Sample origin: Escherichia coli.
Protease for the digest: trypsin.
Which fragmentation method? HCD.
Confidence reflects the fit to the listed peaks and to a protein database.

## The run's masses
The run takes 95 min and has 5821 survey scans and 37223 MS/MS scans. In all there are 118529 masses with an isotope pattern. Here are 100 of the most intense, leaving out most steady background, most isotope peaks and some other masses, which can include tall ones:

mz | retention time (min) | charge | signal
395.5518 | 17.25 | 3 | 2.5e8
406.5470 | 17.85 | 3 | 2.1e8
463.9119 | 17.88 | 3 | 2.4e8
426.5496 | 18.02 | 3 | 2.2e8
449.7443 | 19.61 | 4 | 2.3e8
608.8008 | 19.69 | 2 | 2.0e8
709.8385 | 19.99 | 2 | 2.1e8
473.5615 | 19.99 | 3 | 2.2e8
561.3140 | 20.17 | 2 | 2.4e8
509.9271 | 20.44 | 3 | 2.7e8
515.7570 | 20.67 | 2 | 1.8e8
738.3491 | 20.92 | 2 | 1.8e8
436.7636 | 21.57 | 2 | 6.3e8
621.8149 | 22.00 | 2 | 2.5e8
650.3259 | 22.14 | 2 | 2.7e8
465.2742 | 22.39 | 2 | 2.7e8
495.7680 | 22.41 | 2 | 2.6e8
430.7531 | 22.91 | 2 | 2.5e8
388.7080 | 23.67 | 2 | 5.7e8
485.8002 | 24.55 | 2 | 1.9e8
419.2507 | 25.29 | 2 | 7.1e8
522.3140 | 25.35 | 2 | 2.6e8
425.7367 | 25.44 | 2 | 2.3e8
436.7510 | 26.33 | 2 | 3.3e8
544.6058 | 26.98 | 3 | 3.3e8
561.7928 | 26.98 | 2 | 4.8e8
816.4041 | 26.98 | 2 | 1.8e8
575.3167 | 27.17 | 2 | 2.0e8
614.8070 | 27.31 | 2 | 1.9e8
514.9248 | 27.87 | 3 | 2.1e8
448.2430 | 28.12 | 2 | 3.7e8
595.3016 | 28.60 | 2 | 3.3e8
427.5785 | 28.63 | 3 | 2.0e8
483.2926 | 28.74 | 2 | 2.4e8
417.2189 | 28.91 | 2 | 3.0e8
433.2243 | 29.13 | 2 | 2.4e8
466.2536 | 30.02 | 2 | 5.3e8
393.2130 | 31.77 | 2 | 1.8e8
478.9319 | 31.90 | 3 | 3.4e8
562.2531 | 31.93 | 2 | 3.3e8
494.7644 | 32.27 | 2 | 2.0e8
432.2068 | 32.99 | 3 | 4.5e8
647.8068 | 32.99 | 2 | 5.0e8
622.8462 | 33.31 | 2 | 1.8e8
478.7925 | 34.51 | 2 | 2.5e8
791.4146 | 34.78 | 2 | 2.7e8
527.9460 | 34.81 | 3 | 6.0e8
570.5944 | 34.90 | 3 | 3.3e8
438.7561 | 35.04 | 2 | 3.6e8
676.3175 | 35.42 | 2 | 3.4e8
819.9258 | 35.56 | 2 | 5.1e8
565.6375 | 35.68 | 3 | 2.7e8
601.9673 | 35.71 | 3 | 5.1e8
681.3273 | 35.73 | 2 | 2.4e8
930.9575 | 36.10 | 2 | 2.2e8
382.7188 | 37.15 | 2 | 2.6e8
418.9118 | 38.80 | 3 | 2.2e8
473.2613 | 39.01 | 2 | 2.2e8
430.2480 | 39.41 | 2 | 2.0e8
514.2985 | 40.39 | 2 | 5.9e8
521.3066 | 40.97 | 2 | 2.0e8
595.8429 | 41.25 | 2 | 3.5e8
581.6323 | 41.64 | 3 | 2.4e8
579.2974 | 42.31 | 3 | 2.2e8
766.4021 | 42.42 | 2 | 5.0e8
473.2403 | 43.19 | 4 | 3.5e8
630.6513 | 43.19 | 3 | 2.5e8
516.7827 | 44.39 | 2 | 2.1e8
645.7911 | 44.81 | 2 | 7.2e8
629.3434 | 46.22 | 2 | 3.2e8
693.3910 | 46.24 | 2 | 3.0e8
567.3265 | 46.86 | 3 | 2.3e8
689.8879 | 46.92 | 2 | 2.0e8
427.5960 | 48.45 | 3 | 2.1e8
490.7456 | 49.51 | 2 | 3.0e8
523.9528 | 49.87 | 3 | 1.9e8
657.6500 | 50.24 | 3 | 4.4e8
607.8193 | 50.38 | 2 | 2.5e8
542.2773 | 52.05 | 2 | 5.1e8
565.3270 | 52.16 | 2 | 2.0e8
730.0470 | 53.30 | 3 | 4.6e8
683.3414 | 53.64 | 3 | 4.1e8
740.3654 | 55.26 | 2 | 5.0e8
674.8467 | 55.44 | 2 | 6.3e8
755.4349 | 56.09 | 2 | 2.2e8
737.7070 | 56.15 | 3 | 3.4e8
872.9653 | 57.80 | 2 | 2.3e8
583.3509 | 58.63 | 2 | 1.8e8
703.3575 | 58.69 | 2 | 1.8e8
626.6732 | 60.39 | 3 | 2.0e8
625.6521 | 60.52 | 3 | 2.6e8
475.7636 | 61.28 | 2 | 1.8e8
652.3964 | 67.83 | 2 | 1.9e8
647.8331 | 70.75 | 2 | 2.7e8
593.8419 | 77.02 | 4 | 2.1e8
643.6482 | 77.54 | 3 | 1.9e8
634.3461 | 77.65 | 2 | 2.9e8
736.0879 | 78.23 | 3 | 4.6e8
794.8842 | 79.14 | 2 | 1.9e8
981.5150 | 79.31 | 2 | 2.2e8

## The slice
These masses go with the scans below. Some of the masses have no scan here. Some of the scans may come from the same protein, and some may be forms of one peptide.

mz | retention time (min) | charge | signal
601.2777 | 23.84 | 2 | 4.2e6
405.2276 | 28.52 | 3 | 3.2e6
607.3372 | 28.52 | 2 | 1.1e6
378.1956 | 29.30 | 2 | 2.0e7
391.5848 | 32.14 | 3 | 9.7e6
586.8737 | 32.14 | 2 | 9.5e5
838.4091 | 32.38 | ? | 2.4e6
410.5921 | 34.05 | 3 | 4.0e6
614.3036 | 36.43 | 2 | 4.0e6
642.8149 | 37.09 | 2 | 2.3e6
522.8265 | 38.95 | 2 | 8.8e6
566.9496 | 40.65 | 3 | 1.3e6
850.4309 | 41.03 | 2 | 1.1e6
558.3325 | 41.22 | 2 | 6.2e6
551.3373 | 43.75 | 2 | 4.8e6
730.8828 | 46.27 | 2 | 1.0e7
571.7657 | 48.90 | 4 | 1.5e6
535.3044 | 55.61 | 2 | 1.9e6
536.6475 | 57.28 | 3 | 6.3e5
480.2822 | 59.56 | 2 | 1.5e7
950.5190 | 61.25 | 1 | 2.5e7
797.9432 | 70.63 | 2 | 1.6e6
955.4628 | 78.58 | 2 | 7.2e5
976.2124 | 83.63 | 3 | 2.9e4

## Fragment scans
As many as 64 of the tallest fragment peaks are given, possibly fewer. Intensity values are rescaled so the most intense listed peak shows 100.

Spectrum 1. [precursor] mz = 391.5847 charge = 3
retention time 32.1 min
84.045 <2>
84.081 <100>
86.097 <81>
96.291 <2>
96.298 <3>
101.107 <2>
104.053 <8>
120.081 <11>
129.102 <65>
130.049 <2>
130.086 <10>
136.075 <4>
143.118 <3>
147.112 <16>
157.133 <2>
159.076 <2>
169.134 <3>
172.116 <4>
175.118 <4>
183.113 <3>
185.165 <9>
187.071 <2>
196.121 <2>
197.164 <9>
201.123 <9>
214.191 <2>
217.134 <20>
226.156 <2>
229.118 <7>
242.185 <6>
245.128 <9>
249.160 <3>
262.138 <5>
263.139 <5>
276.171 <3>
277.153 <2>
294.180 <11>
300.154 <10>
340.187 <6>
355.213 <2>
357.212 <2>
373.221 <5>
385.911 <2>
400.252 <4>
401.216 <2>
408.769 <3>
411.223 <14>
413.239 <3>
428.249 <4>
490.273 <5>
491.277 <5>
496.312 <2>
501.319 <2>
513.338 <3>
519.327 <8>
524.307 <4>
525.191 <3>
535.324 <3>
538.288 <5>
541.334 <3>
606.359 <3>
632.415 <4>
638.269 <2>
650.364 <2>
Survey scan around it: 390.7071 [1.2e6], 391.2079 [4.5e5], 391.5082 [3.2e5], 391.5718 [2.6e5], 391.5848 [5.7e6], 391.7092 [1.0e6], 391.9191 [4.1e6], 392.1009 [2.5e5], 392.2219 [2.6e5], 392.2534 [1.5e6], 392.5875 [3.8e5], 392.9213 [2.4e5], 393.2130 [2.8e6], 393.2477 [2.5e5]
Peptide: KIDAIIKPFK
ID confidence: 0.99
Protein: Nitrogen regulatory protein P-II 1 (glnB, P0A9Z3)
Ion assignments:
m/z 84.081: K-17 immonium
m/z 86.097: L/I immonium
m/z 101.107: a1
m/z 120.081: F immonium
m/z 129.102: y1-18
m/z 130.086: y1-17
m/z 147.112: y1
m/z 196.121: y3^2
m/z 214.191: a2
m/z 242.185: b2
m/z 276.171: y2-18
m/z 277.153: y2-17
m/z 294.180: y2
m/z 300.154: int(IDA)
m/z 340.187: b3-17
m/z 357.212: b3
m/z 373.221: y3-18
m/z 385.911: parent-17^3
m/z 400.252: y7-17^2
m/z 408.769: y7^2
m/z 411.223: b4-17
m/z 413.239: int(IDAI)
m/z 428.249: b4
m/z 501.319: y4-18
m/z 513.338: a5
m/z 519.327: y4
m/z 524.307: b5-17
m/z 541.334: b5
m/z 632.415: y5

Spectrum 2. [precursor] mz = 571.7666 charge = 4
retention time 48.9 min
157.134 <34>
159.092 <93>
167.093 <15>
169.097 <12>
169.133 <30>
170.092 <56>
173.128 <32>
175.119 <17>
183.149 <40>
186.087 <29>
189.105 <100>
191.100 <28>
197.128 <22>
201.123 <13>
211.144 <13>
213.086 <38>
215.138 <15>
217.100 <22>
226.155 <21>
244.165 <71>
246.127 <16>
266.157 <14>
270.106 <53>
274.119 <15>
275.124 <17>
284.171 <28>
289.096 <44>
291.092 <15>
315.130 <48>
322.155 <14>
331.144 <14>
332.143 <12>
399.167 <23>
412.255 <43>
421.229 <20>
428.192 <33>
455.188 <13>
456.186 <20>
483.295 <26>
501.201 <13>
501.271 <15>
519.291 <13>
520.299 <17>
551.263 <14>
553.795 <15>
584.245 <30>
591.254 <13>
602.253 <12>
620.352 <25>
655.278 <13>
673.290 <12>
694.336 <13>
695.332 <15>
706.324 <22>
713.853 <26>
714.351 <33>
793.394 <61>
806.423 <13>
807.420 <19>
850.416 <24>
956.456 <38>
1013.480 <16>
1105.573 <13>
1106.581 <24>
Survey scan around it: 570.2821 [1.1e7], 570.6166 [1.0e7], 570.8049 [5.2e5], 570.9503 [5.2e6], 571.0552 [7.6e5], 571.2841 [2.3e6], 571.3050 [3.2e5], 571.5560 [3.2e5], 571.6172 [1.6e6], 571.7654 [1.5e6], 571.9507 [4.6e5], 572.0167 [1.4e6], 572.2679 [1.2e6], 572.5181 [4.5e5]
Peptide: [+57.0215]-AGEWTASIGPDWYGTDVHHK
ID confidence: 0.75
Protein: Glyoxylate/hydroxypyruvate reductase B (tkrA, P58220) (or a close relative), if the peptide is right
Ion assignments:
m/z 159.092: W immonium
m/z 186.087: b2
m/z 246.127: y6^3
m/z 270.106: int(GPD)
m/z 284.171: y2
m/z 315.130: b3
m/z 399.167: int(PDW)
m/z 421.229: y3
m/z 456.186: int(GPDW)
m/z 501.201: b4
m/z 520.299: y4
m/z 584.245: b5-18
m/z 602.253: b5
m/z 655.278: b6-18
m/z 673.290: b6
m/z 706.324: y12^2
m/z 793.394: y7
m/z 956.456: y8

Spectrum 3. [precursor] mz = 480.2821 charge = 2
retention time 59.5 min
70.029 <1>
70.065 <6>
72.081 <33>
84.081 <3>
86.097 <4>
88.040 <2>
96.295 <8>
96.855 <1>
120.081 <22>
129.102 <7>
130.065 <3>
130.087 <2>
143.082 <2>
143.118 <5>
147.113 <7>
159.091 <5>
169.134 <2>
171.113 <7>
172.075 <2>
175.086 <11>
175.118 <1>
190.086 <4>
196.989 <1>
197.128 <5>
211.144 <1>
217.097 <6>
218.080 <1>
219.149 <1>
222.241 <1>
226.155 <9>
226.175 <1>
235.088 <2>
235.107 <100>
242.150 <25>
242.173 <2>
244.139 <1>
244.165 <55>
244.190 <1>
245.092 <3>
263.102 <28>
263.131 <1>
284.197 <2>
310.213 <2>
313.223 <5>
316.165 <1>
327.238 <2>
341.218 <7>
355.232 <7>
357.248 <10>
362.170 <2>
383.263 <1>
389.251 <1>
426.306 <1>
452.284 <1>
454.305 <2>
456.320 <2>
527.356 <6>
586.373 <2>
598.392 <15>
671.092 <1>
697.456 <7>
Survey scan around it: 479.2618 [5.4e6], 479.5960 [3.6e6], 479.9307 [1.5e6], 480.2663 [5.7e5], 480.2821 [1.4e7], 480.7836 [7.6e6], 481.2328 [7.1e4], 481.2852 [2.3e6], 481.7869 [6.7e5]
Peptide: DFVAAVLPK
ID confidence: 0.99
Protein: Sec translocon accessory complex subunit YajC (yajC, P0ADZ9)
Ion assignments:
m/z 70.065: P immonium
m/z 72.081: V immonium
m/z 84.081: K-17 immonium
m/z 86.097: L/I immonium
m/z 88.040: a1
m/z 120.081: F immonium
m/z 129.102: y1-18
m/z 130.087: y1-17
m/z 143.082: int(AA)
m/z 143.118: int(VA-28)
m/z 147.113: y1
m/z 171.113: int(VA)
m/z 211.144: int(LP)
m/z 226.155: y2-18
m/z 235.107: a2
m/z 242.150: int(VAA)
m/z 244.165: y2
m/z 245.092: b2-18
m/z 263.102: b2
m/z 284.197: int(AVL)
m/z 310.213: int(VLP)
m/z 341.218: int(VAAV)
m/z 355.232: int(AAVL)
m/z 357.248: y3
m/z 362.170: b3
m/z 456.320: y4
m/z 527.356: y5
m/z 598.392: y6
m/z 697.456: y7

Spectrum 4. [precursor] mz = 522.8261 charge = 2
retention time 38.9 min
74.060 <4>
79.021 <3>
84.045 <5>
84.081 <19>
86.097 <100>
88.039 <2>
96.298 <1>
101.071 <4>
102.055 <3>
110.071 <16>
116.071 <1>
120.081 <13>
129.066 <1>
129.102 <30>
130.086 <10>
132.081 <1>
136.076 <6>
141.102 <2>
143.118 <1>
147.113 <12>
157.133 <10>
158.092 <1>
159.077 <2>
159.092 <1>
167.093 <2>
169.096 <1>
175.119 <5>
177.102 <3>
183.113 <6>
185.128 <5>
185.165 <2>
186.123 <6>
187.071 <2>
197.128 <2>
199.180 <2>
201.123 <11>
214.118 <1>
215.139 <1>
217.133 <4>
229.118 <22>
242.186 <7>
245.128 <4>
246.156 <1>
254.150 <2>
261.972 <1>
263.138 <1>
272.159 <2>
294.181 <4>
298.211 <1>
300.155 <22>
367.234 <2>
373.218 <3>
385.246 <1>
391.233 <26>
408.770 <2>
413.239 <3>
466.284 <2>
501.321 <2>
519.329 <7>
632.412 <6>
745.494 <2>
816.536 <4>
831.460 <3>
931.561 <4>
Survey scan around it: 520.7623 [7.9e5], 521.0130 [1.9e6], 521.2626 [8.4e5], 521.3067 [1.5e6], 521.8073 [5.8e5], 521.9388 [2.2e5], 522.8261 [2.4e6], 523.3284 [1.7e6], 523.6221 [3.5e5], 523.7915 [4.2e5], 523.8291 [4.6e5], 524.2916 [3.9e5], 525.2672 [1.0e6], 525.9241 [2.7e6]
Relative to scan 1, this peptide measures about 128.09 Da lighter. Recurring here: scan 1's y1, y2, y4, y5 and y7^2. Shifted by that mass: scan 1's b3 to 229.118 (b2 here), b4 to 300.155 (b3 here), b5 to 413.239 (b4 here).
Peptide: IDAIIKPFK
ID confidence: 0.99
Protein: Nitrogen regulatory protein P-II 1 (glnB, P0A9Z3)
Ion assignments:
m/z 84.081: K-17 immonium
m/z 86.097: L/I immonium
m/z 88.039: D immonium
m/z 120.081: F immonium
m/z 129.102: y1-18
m/z 130.086: y1-17
m/z 147.113: y1
m/z 157.133: int(AI-28)
m/z 159.077: int(DA-28)
m/z 185.128: int(AI)
m/z 187.071: int(DA)
m/z 201.123: a2
m/z 217.133: int(PF-28)
m/z 229.118: b2
m/z 242.186: int(IK)
m/z 245.128: int(PF)
m/z 272.159: a3
m/z 294.181: y2
m/z 298.211: int(AII)
m/z 300.155: b3
m/z 367.234: b7-18^2
m/z 385.246: a4
m/z 391.233: y3
m/z 408.770: y7^2
m/z 413.239: b4
m/z 466.284: y8^2
m/z 501.321: y4-18
m/z 519.329: y4
m/z 632.412: y5
m/z 745.494: y6
m/z 816.536: y7
m/z 931.561: y8

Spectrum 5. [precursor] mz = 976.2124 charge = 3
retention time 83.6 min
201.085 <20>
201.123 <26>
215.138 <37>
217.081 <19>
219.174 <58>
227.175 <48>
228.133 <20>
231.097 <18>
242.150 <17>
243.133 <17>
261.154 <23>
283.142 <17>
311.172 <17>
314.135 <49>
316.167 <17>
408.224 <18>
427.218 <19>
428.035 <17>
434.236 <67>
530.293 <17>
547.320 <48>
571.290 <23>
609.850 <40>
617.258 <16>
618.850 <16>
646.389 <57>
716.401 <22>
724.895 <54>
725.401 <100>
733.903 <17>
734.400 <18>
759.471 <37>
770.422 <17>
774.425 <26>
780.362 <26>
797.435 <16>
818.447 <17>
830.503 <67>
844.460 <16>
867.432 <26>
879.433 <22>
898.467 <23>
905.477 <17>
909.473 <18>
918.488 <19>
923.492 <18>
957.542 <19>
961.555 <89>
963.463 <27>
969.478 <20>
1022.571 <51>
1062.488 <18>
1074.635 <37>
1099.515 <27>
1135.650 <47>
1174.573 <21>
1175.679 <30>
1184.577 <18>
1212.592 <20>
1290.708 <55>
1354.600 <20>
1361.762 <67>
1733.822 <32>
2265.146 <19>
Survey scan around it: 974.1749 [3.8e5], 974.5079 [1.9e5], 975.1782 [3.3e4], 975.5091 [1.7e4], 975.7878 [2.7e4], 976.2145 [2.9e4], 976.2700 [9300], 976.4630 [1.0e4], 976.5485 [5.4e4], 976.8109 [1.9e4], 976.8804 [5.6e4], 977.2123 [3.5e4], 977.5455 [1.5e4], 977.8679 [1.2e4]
Peptide: ILLM[+15.9949]HTPTVLTETVADTLMALVLSTAR
ID confidence: 0.90
Protein: Glyoxylate/hydroxypyruvate reductase B (tkrA, P58220) (or a close relative)
Ion assignments:
m/z 201.123: int(TV)
m/z 215.138: int(LT)
m/z 217.081: int(DT)
m/z 227.175: b2
m/z 231.097: int(TE)
m/z 316.167: int(LMA)
m/z 434.236: y4
m/z 530.293: y5-17
m/z 547.320: y5
m/z 609.850: b11-18^2
m/z 618.850: b11^2
m/z 646.389: y6
m/z 724.895: b13-18^2
m/z 725.401: b6
m/z 733.903: b13^2
m/z 734.400: b13^2 iso1
m/z 759.471: y7
m/z 774.425: b14-18^2
m/z 830.503: y8
m/z 923.492: b8
m/z 961.555: y9
m/z 1022.571: b9
m/z 1074.635: y10
m/z 1135.650: b10
m/z 1175.679: y11
m/z 1290.708: y12
m/z 1361.762: y13

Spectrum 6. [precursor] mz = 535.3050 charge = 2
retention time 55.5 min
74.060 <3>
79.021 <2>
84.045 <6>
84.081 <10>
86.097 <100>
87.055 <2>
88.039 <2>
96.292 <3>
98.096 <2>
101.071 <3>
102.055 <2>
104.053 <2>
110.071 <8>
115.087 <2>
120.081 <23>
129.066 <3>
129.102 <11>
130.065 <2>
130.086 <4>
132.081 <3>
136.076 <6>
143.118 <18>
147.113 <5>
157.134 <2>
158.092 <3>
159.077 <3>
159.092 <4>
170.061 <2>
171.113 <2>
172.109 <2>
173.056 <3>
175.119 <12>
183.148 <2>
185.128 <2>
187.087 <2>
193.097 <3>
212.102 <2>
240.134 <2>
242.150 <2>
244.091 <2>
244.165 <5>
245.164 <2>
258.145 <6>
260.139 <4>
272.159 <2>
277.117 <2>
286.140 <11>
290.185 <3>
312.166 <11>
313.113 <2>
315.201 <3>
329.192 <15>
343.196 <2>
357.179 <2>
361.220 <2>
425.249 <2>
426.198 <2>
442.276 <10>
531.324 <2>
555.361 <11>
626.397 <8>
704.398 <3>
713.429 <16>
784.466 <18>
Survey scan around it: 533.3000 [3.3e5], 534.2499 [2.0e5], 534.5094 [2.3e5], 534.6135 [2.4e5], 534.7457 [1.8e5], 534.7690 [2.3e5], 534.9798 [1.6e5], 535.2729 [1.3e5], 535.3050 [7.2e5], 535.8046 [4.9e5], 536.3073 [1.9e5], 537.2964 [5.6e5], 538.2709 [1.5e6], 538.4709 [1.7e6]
Peptide: DGIASAILPGR
ID confidence: 0.99
Protein: Dihydrofolate synthase/folylpolyglutamate synthase (folC, P08192)
Ion assignments:
m/z 86.097: L/I immonium
m/z 88.039: a1
m/z 143.118: int(GI-28)
m/z 157.134: int(IA-28)
m/z 158.092: y1-17
m/z 159.077: int(AS)
m/z 171.113: int(GI)
m/z 173.056: b2
m/z 175.119: y1
m/z 185.128: int(IA)
m/z 242.150: int(GIA)
m/z 258.145: a3
m/z 272.159: int(IAS)
m/z 286.140: b3
m/z 312.166: y3-17
m/z 329.192: y3
m/z 343.196: int(IASA)
m/z 357.179: b4
m/z 425.249: y4-17
m/z 426.198: b5-18
m/z 442.276: y4
m/z 555.361: y5
m/z 626.397: y6
m/z 713.429: y7
m/z 784.466: y8

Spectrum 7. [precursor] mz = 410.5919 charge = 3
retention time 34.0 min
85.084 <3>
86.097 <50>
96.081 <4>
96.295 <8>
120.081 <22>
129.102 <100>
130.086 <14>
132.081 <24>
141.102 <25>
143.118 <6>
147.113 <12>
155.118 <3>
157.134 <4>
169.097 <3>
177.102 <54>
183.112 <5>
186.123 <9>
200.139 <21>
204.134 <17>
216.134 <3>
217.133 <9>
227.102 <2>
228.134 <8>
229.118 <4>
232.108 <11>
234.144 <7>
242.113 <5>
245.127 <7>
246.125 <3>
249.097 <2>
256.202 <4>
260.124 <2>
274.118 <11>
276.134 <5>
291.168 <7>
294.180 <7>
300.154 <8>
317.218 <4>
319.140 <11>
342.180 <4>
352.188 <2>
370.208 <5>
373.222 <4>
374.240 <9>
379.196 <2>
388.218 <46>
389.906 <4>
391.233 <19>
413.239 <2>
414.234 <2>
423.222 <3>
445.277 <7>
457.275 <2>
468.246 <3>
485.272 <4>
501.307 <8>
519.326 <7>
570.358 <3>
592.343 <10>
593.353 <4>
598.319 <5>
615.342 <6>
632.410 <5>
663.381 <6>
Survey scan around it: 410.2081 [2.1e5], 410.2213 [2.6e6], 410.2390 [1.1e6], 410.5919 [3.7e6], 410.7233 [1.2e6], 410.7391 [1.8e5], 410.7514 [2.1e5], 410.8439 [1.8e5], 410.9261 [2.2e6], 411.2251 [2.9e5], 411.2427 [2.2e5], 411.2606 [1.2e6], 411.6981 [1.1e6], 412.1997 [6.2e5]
Compared with scan 1, this peptide measures about 57.02 Da heavier. The peaks in common include that scan's y1, y2, y4 and y5. Moved by the same mass: that scan's b3 to 414.234, b4 to 485.272.
Peptide: [+57.0215]-KIDAIIKPFK
ID confidence: 0.80
Could also be: K[+57.0215]IDAIIKPFK (confidence 0.05)
Localization is not certain.
Protein: Nitrogen regulatory protein P-II 1 (glnB, P0A9Z3)
Ion assignments (best match):
m/z 86.097: L/I immonium
m/z 120.081: F immonium
m/z 129.102: y1-18
m/z 130.086: y1-17
m/z 141.102: b2-18^2
m/z 147.113: y1
m/z 186.123: b1
m/z 291.168: b5-17^2
m/z 294.180: y2
m/z 300.154: int(IDA)
m/z 373.222: y3-18
m/z 391.233: y3
m/z 413.239: int(IDAI)
m/z 414.234: b3
m/z 457.275: y8-18^2
m/z 468.246: b4-17
m/z 485.272: b4
m/z 519.326: y4
m/z 632.410: y5

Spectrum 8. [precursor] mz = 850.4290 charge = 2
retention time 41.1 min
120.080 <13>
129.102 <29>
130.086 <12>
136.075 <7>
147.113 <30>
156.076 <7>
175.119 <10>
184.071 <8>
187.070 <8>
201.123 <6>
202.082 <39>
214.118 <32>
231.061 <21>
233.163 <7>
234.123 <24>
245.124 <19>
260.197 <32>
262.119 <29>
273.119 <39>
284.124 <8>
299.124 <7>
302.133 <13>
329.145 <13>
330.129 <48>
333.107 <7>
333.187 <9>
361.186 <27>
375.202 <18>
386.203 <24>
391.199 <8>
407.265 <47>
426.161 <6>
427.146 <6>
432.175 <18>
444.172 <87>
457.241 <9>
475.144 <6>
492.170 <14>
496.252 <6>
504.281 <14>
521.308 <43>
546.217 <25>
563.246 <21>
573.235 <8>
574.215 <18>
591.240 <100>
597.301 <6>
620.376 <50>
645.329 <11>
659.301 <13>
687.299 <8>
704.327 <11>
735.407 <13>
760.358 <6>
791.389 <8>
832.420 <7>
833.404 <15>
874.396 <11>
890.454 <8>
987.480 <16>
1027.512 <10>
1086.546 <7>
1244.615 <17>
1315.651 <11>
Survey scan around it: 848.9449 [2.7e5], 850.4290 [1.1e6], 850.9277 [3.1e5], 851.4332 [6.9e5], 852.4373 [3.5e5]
Peptide: GEVTGDIHVEITDASR with an M+1 precursor
ID confidence: 0.40
Could also be: SDSGVNVPAGGIEQELK (confidence 0.10)
The fragments do not clearly separate these candidates.
Protein: Protein YdhQ (ydhQ, P77552), if the peptide is right
Ion assignments (best match):
m/z 175.119: y1
m/z 187.070: b2
m/z 245.124: y2-17
m/z 333.187: y3
m/z 791.389: y7
m/z 890.454: y8
m/z 1027.512: y9

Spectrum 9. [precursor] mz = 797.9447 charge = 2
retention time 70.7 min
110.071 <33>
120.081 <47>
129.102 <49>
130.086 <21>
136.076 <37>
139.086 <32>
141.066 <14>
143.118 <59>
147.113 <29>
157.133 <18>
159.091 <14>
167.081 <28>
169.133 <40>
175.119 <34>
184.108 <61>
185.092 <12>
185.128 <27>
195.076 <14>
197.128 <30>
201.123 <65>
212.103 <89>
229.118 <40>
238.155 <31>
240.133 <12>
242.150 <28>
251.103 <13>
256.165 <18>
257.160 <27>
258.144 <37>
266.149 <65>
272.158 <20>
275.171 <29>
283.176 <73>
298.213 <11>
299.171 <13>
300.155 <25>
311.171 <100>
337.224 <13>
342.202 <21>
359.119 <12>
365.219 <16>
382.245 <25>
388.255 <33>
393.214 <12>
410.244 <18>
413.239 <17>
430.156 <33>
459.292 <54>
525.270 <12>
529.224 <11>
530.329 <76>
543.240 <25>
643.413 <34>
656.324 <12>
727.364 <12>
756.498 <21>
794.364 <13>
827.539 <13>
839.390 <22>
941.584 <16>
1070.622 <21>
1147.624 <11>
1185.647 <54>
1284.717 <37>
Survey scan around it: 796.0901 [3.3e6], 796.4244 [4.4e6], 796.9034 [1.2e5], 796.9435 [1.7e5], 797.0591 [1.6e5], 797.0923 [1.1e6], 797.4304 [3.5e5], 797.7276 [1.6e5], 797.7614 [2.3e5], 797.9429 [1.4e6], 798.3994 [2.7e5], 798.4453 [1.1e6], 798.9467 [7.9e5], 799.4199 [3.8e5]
Peptide: [+57.0215]-GPVVDENALIAALQK
ID confidence: 0.70
Protein: Glyoxylate/hydroxypyruvate reductase B (tkrA, P58220) (or a close relative), if the peptide is right
Ion assignments:
m/z 129.102: y1-18
m/z 130.086: y1-17
m/z 147.113: y1
m/z 157.133: int(AL-28)
m/z 169.133: int(PV-28)
m/z 184.108: a2
m/z 185.128: int(AL)
m/z 197.128: int(PV)
m/z 212.103: b2
m/z 242.150: int(LQ)
m/z 256.165: int(IAA)
m/z 257.160: y2-18
m/z 258.144: y2-17
m/z 275.171: y2
m/z 283.176: a3
m/z 298.213: int(ALI)
m/z 299.171: int(NAL)
m/z 311.171: b3
m/z 359.119: int(DEN)
m/z 382.245: a4
m/z 388.255: y3
m/z 410.244: b4
m/z 430.156: int(DENA)
m/z 459.292: y4
m/z 525.270: b5
m/z 530.329: y5
m/z 643.413: y6
m/z 756.498: y7
m/z 827.539: y8
m/z 839.390: b8
m/z 941.584: y9
m/z 1070.622: y10
m/z 1185.647: y11
m/z 1284.717: y12

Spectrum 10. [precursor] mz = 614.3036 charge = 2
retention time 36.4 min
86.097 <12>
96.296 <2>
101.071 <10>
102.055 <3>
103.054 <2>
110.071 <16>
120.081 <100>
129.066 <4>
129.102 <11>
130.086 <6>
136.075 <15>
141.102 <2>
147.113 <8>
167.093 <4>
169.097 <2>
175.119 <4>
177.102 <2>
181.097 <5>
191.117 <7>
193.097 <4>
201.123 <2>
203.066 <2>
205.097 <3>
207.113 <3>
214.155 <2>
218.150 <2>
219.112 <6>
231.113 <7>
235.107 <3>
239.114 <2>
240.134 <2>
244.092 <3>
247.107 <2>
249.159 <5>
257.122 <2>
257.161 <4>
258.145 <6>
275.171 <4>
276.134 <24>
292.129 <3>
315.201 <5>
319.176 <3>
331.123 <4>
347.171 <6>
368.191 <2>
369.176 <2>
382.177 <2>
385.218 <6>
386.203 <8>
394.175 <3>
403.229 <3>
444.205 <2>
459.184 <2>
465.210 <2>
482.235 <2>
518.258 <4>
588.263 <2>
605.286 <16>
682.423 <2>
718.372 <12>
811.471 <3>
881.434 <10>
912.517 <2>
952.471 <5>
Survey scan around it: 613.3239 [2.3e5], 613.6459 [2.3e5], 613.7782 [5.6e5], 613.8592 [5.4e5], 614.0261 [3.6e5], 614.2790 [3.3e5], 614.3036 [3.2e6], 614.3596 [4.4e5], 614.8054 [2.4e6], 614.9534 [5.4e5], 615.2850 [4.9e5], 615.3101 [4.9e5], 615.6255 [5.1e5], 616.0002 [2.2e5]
Peptide: GAFAYISDQQK
ID confidence: 0.99
Protein: Outer-membrane lipoprotein LolB (lolB, P61321)
Ion assignments:
m/z 86.097: L/I immonium
m/z 101.071: a2
m/z 120.081: F immonium
m/z 129.066: b2
m/z 129.102: y1-18
m/z 130.086: y1-17
m/z 136.075: Y immonium
m/z 147.113: y1
m/z 191.117: int(AF-28)
m/z 201.123: int(IS)
m/z 203.066: int(SD)
m/z 207.113: int(AY-28)
m/z 219.112: int(AF)
m/z 235.107: int(AY)
m/z 244.092: int(DQ)
m/z 257.122: int(QQ)
m/z 257.161: y2-18
m/z 258.145: y2-17
m/z 275.171: y2
m/z 276.134: b3
m/z 319.176: a4
m/z 331.123: int(SDQ)
m/z 347.171: b4
m/z 382.177: int(FAY)
m/z 386.203: y3-17
m/z 403.229: y3
m/z 444.205: int(ISDQ)
m/z 459.184: int(SDQQ)
m/z 518.258: y4
m/z 588.263: y5-17
m/z 605.286: y5
m/z 718.372: y6
m/z 881.434: y7
m/z 952.471: y8
Probably mixed in: RLDLALETPAK (2+, m/z 613.86): y2 218.150, y3 315.201, b3 385.218, b6 682.423, b7 811.471, b8 912.517

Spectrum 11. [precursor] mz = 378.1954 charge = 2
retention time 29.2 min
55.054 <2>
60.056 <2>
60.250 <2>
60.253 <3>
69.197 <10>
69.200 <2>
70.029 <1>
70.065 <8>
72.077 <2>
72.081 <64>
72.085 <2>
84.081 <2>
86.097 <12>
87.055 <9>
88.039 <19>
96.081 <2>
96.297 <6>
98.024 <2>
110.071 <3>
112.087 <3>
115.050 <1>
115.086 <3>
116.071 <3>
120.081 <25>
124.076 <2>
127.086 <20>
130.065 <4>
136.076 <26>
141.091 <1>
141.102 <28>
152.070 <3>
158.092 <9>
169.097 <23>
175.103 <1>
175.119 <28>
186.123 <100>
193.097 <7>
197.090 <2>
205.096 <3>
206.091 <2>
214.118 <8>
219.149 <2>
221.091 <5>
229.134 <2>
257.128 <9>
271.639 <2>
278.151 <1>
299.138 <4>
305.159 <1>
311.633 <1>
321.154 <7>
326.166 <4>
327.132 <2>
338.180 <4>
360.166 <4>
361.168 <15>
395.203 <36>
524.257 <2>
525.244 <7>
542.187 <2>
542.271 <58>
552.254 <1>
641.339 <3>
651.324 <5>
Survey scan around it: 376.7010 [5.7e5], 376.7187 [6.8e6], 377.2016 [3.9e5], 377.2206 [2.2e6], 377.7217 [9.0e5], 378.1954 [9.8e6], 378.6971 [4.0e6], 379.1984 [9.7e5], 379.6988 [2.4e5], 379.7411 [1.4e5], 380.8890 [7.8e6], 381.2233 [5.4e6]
Peptide: VGGGFYR
ID confidence: 0.35
Protein: DUF4765 domain-containing protein (AU473_15060, A0AAN1AHB6), if the peptide is right
Ion assignments:
m/z 72.081: V immonium
m/z 87.055: int(GG-28)
m/z 112.087: R-17 immonium
m/z 115.050: int(GG)
m/z 120.081: F immonium
m/z 136.076: Y immonium
m/z 158.092: y1-17
m/z 175.119: y1
m/z 186.123: a3
m/z 205.096: int(GF)
m/z 214.118: b3
m/z 271.639: y4^2
m/z 321.154: y2-17
m/z 338.180: y2
m/z 524.257: y4-18
m/z 525.244: y4-17
m/z 542.271: y4

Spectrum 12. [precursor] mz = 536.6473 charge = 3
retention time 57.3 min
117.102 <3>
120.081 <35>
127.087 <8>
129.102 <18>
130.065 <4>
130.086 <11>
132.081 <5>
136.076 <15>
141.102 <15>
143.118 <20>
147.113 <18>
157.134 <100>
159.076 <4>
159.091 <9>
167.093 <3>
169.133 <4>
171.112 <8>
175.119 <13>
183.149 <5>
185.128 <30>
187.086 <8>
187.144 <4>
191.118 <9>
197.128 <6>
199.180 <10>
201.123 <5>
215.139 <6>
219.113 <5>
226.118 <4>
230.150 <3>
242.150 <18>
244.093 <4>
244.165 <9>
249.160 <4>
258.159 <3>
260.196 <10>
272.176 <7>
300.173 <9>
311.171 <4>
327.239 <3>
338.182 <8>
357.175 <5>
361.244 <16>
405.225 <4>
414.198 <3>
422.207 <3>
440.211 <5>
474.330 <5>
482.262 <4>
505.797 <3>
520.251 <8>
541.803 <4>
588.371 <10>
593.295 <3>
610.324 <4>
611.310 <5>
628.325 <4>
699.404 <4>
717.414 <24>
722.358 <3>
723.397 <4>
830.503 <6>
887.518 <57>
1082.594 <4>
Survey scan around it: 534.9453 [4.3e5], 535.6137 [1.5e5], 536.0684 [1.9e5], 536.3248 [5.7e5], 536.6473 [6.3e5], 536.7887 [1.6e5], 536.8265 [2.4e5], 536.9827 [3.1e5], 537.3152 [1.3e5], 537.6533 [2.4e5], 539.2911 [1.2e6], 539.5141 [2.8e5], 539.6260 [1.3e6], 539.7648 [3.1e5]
Peptide: LWLITGAATH[+57.0215]VQLK
ID confidence: 0.35
Protein: a variant or close relative of Protein YdhQ (ydhQ, P77552), if the peptide is right
Ion assignments:
m/z 129.102: y1-18
m/z 130.086: y1-17
m/z 147.113: y1
m/z 159.091: W immonium
m/z 244.165: y4^2
m/z 260.196: y2
m/z 272.176: a2
m/z 300.173: b2
m/z 541.803: y10^2
m/z 1082.594: y10

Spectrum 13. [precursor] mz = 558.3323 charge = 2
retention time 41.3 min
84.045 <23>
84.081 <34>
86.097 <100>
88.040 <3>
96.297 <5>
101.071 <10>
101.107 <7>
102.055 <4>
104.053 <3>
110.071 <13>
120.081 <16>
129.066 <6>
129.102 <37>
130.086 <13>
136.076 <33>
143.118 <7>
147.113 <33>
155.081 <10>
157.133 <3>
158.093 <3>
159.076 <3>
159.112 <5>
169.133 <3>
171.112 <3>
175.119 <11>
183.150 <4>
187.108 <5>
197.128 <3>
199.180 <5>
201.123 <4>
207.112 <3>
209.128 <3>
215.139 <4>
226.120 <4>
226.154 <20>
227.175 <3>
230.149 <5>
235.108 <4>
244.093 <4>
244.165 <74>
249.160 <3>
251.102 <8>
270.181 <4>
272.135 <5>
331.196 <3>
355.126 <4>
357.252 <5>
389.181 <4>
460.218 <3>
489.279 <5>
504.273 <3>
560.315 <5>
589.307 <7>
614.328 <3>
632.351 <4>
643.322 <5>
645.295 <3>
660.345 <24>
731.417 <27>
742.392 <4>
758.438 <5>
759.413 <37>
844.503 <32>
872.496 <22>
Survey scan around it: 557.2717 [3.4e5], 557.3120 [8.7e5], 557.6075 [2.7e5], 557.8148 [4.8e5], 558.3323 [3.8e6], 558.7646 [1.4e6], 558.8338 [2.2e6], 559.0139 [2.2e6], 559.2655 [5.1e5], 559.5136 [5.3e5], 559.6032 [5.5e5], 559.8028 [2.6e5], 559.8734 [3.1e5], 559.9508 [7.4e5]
Against scan 3, this peptide measures about 156.10 Da heavier. Shared peaks include that scan's y1, y2 and y3.
Peptide: RDFVAAVLPK
ID confidence: 0.99
Protein: Sec translocon accessory complex subunit YajC (yajC, P0ADZ9)
Ion assignments:
m/z 84.081: K-17 immonium
m/z 86.097: L/I immonium
m/z 88.040: D immonium
m/z 101.107: K immonium
m/z 120.081: F immonium
m/z 129.102: y1-18
m/z 130.086: y1-17
m/z 143.118: int(VA-28)
m/z 147.113: y1
m/z 171.112: int(VA)
m/z 226.154: y2-18
m/z 244.165: y2
m/z 272.135: b2
m/z 357.252: y3
m/z 589.307: b5
m/z 632.351: a6
m/z 643.322: b6-17
m/z 660.345: b6
m/z 731.417: a7
m/z 742.392: b7-17
m/z 759.413: b7
m/z 844.503: a8
m/z 872.496: b8

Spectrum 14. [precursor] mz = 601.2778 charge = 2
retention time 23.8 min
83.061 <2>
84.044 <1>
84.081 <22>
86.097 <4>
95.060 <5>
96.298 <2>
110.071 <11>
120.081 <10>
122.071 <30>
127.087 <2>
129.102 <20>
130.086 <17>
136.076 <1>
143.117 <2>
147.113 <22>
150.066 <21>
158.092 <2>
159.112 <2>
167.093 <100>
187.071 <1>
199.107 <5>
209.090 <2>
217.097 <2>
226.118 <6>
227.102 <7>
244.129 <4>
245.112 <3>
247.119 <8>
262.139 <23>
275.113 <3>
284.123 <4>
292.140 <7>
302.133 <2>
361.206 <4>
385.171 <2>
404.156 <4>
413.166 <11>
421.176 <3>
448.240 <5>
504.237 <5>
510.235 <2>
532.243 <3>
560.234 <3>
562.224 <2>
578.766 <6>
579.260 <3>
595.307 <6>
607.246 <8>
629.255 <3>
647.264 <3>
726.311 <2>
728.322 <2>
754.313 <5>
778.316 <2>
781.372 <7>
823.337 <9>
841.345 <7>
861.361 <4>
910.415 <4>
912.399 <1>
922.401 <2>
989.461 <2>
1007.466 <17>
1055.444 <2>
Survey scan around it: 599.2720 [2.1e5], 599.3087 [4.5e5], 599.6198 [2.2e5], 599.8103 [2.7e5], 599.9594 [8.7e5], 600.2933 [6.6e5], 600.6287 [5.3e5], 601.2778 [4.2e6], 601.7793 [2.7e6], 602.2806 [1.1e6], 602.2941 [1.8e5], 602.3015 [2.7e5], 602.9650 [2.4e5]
Peptide: [+57.0215]-HPEGEFSVDK
ID confidence: 0.60
Could also be: H[+57.0215]PEGEFSVDK (confidence 0.30)
Localization is not certain.
Protein: Protein YdhQ (ydhQ, P77552)
Ion assignments (best match):
m/z 84.044: E-18 immonium
m/z 84.081: K-17 immonium
m/z 110.071: H immonium
m/z 120.081: F immonium
m/z 129.102: y1-18
m/z 130.086: y1-17
m/z 147.113: y1
m/z 167.093: a1
m/z 187.071: int(EG)
m/z 199.107: int(PE-28)
m/z 209.090: int(PE-18)
m/z 227.102: int(PE)
m/z 244.129: y2-18
m/z 245.112: y2-17
m/z 262.139: y2
m/z 284.123: int(PEG)
m/z 292.140: b2
m/z 302.133: int(SVD)
m/z 361.206: y3
m/z 413.166: int(PEGE)
m/z 448.240: y4
m/z 504.237: y9^2
m/z 560.234: int(PEGEF)
m/z 595.307: y5
m/z 607.246: b5
m/z 647.264: int(PEGEFS)
m/z 754.313: b6
m/z 781.372: y7
m/z 823.337: b7-18
m/z 841.345: b7
m/z 910.415: y8
m/z 922.401: b8-18
m/z 989.461: y9-18
m/z 1007.466: y9
m/z 1055.444: b9

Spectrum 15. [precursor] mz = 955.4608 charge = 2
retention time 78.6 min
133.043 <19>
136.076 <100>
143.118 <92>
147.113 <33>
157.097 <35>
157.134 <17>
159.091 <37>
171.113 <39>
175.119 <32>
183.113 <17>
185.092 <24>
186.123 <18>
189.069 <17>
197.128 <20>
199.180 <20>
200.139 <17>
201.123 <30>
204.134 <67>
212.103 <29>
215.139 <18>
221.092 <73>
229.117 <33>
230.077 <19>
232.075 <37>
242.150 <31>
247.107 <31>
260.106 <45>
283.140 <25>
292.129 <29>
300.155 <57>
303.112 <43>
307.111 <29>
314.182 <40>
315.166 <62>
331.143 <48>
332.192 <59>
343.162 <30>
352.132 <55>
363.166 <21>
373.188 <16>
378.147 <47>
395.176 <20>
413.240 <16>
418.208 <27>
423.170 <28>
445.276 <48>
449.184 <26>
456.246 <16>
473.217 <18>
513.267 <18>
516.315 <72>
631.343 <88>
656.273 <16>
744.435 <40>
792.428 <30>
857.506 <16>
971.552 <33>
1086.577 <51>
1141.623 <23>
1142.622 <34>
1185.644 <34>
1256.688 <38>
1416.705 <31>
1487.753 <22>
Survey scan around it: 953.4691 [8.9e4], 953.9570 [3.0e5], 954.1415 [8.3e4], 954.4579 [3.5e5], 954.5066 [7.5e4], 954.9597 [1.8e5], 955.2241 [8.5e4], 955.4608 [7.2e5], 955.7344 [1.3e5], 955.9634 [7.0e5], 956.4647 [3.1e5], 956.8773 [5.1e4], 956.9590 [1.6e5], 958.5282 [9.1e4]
Peptide: YGMAAC[+57.0215]AVDNLIDALQGK
ID confidence: 0.99
Protein: Glyoxylate/hydroxypyruvate reductase B (tkrA, P58220) (or a close relative)
Ion assignments:
m/z 133.043: C(cam) immonium
m/z 136.076: Y immonium
m/z 143.118: int(AV-28)
m/z 147.113: y1
m/z 171.113: int(AV)
m/z 186.123: y2-18
m/z 189.069: int(GM)
m/z 201.123: int(ID-28)
m/z 204.134: y2
m/z 221.092: b2
m/z 229.117: int(ID)
m/z 230.077: int(DN)
m/z 232.075: int(AC[+57.0215])
m/z 242.150: int(LQ)
m/z 260.106: int(GMA)
m/z 300.155: int(IDA)
m/z 303.112: int(AAC[+57.0215])
m/z 314.182: y3-18
m/z 315.166: y3-17
m/z 331.143: int(C[+57.0215]AV)
m/z 332.192: y3
m/z 343.162: int(DNL)
m/z 352.132: b3
m/z 395.176: a4
m/z 413.240: int(LIDA)
m/z 423.170: b4
m/z 445.276: y4
m/z 456.246: int(DNLI)
m/z 516.315: y5
m/z 631.343: y6
m/z 857.506: y8
m/z 971.552: y9
m/z 1086.577: y10
m/z 1185.644: y11
m/z 1256.688: y12
m/z 1416.705: y13
m/z 1487.753: y14

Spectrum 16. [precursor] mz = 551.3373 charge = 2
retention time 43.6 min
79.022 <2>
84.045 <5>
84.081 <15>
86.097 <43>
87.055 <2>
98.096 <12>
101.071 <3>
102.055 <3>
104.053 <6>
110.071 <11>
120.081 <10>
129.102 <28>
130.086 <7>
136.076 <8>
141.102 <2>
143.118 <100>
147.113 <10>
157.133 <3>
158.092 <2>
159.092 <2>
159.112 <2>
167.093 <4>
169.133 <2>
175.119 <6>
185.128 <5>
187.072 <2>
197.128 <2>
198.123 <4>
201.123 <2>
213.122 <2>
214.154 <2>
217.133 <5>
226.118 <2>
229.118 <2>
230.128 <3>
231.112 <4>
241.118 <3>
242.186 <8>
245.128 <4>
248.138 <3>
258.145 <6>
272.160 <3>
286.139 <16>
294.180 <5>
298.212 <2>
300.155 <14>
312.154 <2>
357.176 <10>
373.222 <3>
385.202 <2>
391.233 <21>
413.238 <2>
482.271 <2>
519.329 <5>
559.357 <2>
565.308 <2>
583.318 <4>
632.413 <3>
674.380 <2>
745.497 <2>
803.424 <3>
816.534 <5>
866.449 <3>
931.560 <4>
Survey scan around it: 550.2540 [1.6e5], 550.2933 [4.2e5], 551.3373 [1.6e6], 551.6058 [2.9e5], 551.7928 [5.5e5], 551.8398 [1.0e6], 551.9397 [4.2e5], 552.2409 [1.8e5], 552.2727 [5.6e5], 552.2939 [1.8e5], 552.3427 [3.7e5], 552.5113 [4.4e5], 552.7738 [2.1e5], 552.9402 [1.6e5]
Compared with scan 4, the neutral mass is about 57.02 Da heavier. Recurring here: that scan's y1, y2, y3, y4, y5, y6, y7 and y8. Moved by the same mass: scan 4's b2 to 286.139, b3 to 357.176.
Peptide: [+57.0215]-IDAIIKPFK
ID confidence: 0.90
Protein: Nitrogen regulatory protein P-II 1 (glnB, P0A9Z3)
Ion assignments:
m/z 84.081: K-17 immonium
m/z 86.097: L/I immonium
m/z 120.081: F immonium
m/z 129.102: y1-18
m/z 130.086: y1-17
m/z 143.118: a1
m/z 147.113: y1
m/z 157.133: int(AI-28)
m/z 185.128: int(AI)
m/z 187.072: int(DA)
m/z 217.133: int(PF-28)
m/z 242.186: int(IK)
m/z 245.128: int(PF)
m/z 258.145: a2
m/z 286.139: b2
m/z 294.180: y2
m/z 298.212: int(AII)
m/z 300.155: int(DAI)
m/z 357.176: b3
m/z 373.222: y3-18
m/z 391.233: y3
m/z 413.238: int(DAII)
m/z 519.329: y4
m/z 632.413: y5
m/z 745.497: y6
m/z 816.534: y7
m/z 931.560: y8

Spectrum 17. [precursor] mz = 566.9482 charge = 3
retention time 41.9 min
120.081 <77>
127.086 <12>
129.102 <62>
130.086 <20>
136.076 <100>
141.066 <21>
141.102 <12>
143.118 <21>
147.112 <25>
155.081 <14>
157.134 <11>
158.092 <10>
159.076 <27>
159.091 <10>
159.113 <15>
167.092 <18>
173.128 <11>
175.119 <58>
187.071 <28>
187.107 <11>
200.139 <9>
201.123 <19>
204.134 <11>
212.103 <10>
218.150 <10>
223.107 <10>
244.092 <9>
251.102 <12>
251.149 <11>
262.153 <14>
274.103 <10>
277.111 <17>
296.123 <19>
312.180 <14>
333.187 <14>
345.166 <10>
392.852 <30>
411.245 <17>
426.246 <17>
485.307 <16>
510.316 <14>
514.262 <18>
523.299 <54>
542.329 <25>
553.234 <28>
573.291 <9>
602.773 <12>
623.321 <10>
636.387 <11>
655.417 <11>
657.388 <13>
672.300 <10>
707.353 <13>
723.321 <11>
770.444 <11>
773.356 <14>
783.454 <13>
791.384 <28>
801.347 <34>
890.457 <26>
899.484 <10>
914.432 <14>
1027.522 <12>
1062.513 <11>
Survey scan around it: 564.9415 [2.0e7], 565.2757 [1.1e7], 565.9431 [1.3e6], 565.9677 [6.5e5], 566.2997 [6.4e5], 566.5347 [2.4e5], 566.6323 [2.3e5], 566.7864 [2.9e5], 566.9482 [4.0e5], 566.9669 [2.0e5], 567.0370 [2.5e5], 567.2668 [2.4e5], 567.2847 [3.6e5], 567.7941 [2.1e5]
Peptide: GEVTGDIHVEITDASR
ID confidence: 0.99
Protein: Protein YdhQ (ydhQ, P77552)
Ion assignments:
m/z 158.092: y1-17
m/z 159.076: a2
m/z 175.119: y1
m/z 187.071: b2
m/z 262.153: y2
m/z 333.187: y3
m/z 514.262: y9^2
m/z 707.353: y13^2
m/z 791.384: y7
m/z 890.457: y8
m/z 1027.522: y9

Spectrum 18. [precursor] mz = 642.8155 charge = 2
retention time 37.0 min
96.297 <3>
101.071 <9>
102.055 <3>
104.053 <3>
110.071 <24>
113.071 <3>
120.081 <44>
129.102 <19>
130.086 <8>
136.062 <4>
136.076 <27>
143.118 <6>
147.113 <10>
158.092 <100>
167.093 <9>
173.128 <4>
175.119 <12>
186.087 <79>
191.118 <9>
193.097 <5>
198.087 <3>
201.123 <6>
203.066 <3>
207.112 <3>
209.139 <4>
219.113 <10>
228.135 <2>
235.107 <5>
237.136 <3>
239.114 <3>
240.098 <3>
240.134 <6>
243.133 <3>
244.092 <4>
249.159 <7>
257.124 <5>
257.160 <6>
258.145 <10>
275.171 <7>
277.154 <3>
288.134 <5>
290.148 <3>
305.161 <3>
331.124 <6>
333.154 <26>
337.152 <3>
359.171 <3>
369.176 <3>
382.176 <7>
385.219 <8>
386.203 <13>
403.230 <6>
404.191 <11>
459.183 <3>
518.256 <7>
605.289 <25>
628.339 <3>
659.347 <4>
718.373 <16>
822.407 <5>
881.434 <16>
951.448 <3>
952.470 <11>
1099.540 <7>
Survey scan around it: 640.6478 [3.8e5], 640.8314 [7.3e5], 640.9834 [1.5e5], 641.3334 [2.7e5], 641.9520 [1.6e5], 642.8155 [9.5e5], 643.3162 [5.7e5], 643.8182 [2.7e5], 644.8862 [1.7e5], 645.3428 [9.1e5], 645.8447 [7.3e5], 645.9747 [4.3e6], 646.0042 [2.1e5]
Relative to scan 10, the neutral mass is about 57.02 Da heavier. Shared peaks include that scan's y1, y2, y3, y4, y5, y6, y7 and y8. Shifted by that mass: scan 10's b2 to 186.087, b3 to 333.154, b4 to 404.191.
Peptide: [+57.0215]-GAFAYISDQQK
ID confidence: 0.70
Protein: Outer-membrane lipoprotein LolB (lolB, P61321), if the peptide is right
Ion assignments:
m/z 101.071: Q immonium
m/z 120.081: F immonium
m/z 129.102: y1-18
m/z 130.086: y1-17
m/z 136.076: Y immonium
m/z 147.113: y1
m/z 158.092: a2
m/z 173.128: int(IS-28)
m/z 186.087: b2
m/z 191.118: int(AF-28)
m/z 201.123: int(IS)
m/z 203.066: int(SD)
m/z 207.112: int(AY-28)
m/z 219.113: int(AF)
m/z 235.107: int(AY)
m/z 244.092: int(DQ)
m/z 249.159: int(YI-28)
m/z 257.124: int(QQ)
m/z 257.160: y2-18
m/z 258.145: y2-17
m/z 275.171: y2
m/z 277.154: int(YI)
m/z 290.148: int(AFA)
m/z 305.161: a3
m/z 331.124: int(SDQ)
m/z 333.154: b3
m/z 382.176: int(FAY)
m/z 385.219: y3-18
m/z 386.203: y3-17
m/z 403.230: y3
m/z 404.191: b4
m/z 459.183: int(SDQQ)
m/z 518.256: y4
m/z 605.289: y5
m/z 718.373: y6
m/z 881.434: y7
m/z 952.470: y8
m/z 1099.540: y9

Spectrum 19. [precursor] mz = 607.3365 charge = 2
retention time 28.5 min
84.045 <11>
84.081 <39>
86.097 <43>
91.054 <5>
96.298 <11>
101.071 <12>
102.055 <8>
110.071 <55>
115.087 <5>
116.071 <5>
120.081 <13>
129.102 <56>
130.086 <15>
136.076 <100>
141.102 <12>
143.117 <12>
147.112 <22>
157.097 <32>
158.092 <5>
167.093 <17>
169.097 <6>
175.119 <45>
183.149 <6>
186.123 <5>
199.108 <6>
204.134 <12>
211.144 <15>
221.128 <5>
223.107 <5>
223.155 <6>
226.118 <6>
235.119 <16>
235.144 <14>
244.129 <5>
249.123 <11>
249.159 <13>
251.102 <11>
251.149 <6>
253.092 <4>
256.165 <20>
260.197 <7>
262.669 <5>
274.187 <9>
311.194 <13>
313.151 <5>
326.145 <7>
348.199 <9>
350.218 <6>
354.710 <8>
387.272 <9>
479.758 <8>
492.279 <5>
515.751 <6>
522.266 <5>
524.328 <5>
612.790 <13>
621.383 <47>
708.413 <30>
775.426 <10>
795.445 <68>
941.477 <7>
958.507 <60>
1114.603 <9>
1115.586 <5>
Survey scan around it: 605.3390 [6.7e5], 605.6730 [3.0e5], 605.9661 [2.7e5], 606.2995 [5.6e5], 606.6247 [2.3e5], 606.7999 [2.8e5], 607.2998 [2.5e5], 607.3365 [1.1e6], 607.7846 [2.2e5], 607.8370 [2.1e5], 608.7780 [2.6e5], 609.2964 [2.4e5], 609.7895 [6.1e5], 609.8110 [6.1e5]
Peptide: VGVYSSPHLVR
ID confidence: 0.99
Protein: Dihydrofolate synthase/folylpolyglutamate synthase (folC, P08192)
Ion assignments:
m/z 86.097: L/I immonium
m/z 110.071: H immonium
m/z 129.102: a2
m/z 136.076: Y immonium
m/z 157.097: b2
m/z 158.092: y1-17
m/z 175.119: y1
m/z 223.107: int(YS-28)
m/z 223.155: int(HL-28)
m/z 235.119: int(PH)
m/z 251.102: int(YS)
m/z 251.149: int(HL)
m/z 256.165: b3
m/z 274.187: y2
m/z 311.194: y5^2
m/z 350.218: int(HLV)
m/z 354.710: y6^2
m/z 387.272: y3
m/z 479.758: y8^2
m/z 524.328: y4
m/z 621.383: y5
m/z 708.413: y6
m/z 795.445: y7
m/z 941.477: y8-17
m/z 958.507: y8
m/z 1114.603: y10

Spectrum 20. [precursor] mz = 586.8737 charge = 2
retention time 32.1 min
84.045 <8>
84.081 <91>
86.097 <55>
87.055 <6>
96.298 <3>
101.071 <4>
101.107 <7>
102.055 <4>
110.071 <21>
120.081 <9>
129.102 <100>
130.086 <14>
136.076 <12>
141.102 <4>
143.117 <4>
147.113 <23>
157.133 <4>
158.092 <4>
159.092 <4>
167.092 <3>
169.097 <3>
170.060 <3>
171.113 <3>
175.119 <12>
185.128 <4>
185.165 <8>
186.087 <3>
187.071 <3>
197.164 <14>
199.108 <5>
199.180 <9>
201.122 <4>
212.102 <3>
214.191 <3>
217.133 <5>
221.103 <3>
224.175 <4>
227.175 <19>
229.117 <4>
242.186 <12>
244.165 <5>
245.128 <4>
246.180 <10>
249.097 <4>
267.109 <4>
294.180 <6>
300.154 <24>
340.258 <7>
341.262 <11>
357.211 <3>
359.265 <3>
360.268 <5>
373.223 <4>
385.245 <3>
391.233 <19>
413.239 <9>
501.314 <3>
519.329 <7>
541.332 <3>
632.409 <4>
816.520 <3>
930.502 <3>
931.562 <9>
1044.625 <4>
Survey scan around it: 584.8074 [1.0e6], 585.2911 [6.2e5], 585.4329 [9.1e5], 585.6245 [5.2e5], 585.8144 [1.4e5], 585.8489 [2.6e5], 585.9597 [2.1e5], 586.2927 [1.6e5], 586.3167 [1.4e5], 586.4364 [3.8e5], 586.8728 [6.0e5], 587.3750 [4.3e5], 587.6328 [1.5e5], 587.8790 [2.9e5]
Same neutral mass as scan 1, at another charge and at about the same time. Recurring here: scan 1's b2, b3, b5, y1, y2, y4 and y5.
Peptide: KIDAIIKPFK
ID confidence: 0.99
Protein: Nitrogen regulatory protein P-II 1 (glnB, P0A9Z3)
Ion assignments:
m/z 84.081: K-17 immonium
m/z 86.097: L/I immonium
m/z 101.107: a1
m/z 120.081: F immonium
m/z 129.102: y1-18
m/z 130.086: y1-17
m/z 147.113: y1
m/z 214.191: a2
m/z 224.175: b2-18
m/z 242.186: b2
m/z 294.180: y2
m/z 300.154: int(IDA)
m/z 357.211: b3
m/z 373.223: y3-18
m/z 391.233: y3
m/z 413.239: int(IDAI)
m/z 501.314: y4-18
m/z 519.329: y4
m/z 541.332: b5
m/z 632.409: y5
m/z 816.520: y7
m/z 931.562: y8

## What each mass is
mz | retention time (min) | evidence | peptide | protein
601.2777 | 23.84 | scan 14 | [+57.0215]-HPEGEFSVDK (site uncertain) | ydhQ
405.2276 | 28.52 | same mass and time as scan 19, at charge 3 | VGVYSSPHLVR | folC
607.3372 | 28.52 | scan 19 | VGVYSSPHLVR | folC
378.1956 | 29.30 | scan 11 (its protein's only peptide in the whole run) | VGGGFYR (only a guess) | DUF4765 domain-containing protein (A0AAN1AHB6), if the peptide is right (rests on one peptide)
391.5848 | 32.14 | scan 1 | KIDAIIKPFK | glnB
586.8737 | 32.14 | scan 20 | KIDAIIKPFK | glnB
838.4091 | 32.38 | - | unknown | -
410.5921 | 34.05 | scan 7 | [+57.0215]-KIDAIIKPFK (site uncertain) | glnB
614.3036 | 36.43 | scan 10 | GAFAYISDQQK | lolB
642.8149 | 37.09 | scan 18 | [+57.0215]-GAFAYISDQQK (uncertain) | lolB, if the peptide is right
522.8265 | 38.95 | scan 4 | IDAIIKPFK | glnB
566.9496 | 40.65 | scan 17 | GEVTGDIHVEITDASR | ydhQ
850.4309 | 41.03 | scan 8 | GEVTGDIHVEITDASR with an M+1 precursor (only a guess) | ydhQ, if the peptide is right
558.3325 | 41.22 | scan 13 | RDFVAAVLPK | yajC
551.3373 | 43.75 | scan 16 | [+57.0215]-IDAIIKPFK | glnB
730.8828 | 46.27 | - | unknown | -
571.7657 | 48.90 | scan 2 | [+57.0215]-AGEWTASIGPDWYGTDVHHK (uncertain) | tkrA (or a close relative), if the peptide is right
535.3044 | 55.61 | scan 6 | DGIASAILPGR | folC
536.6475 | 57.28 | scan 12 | LWLITGAATH[+57.0215]VQLK (only a guess) | a variant or close relative of ydhQ, if the peptide is right
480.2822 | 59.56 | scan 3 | DFVAAVLPK | yajC
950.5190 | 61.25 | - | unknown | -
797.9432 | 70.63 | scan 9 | [+57.0215]-GPVVDENALIAALQK (uncertain) | tkrA (or a close relative), if the peptide is right
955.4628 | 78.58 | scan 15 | YGMAAC[+57.0215]AVDNLIDALQGK | tkrA (or a close relative)
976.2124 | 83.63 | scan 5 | ILLM[+15.9949]HTPTVLTETVADTLMALVLSTAR | tkrA (or a close relative)

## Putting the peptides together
- Scans 1, 4, 7, 16 and 20: 2 peptides of Nitrogen regulatory protein P-II 1 (glnB, P0A9Z3). These scans cover residues 3-12 of its 112 residues.
- Scans 3 and 13: 2 peptides of Sec translocon accessory complex subunit YajC (yajC, P0ADZ9). These scans cover residues 95-104 of its 110 residues.
- Scans 5 and 15: 2 peptides of Glyoxylate/hydroxypyruvate reductase B (tkrA, P58220). These scans cover residues 90-116 and 295-312 of its 324 residues. Each could also come from a close relative. Scans 2 and 9 may belong here too.
- Scans 6 and 19: 2 peptides of Dihydrofolate synthase/folylpolyglutamate synthase (folC, P08192). These scans cover residues 78-88 and 279-289 of its 422 residues.
- Scans 14 and 17: 2 peptides of Protein YdhQ (ydhQ, P77552). These scans cover residues 102-111 and 380-395 of its 418 residues. Scans 8 and 12 may belong here too.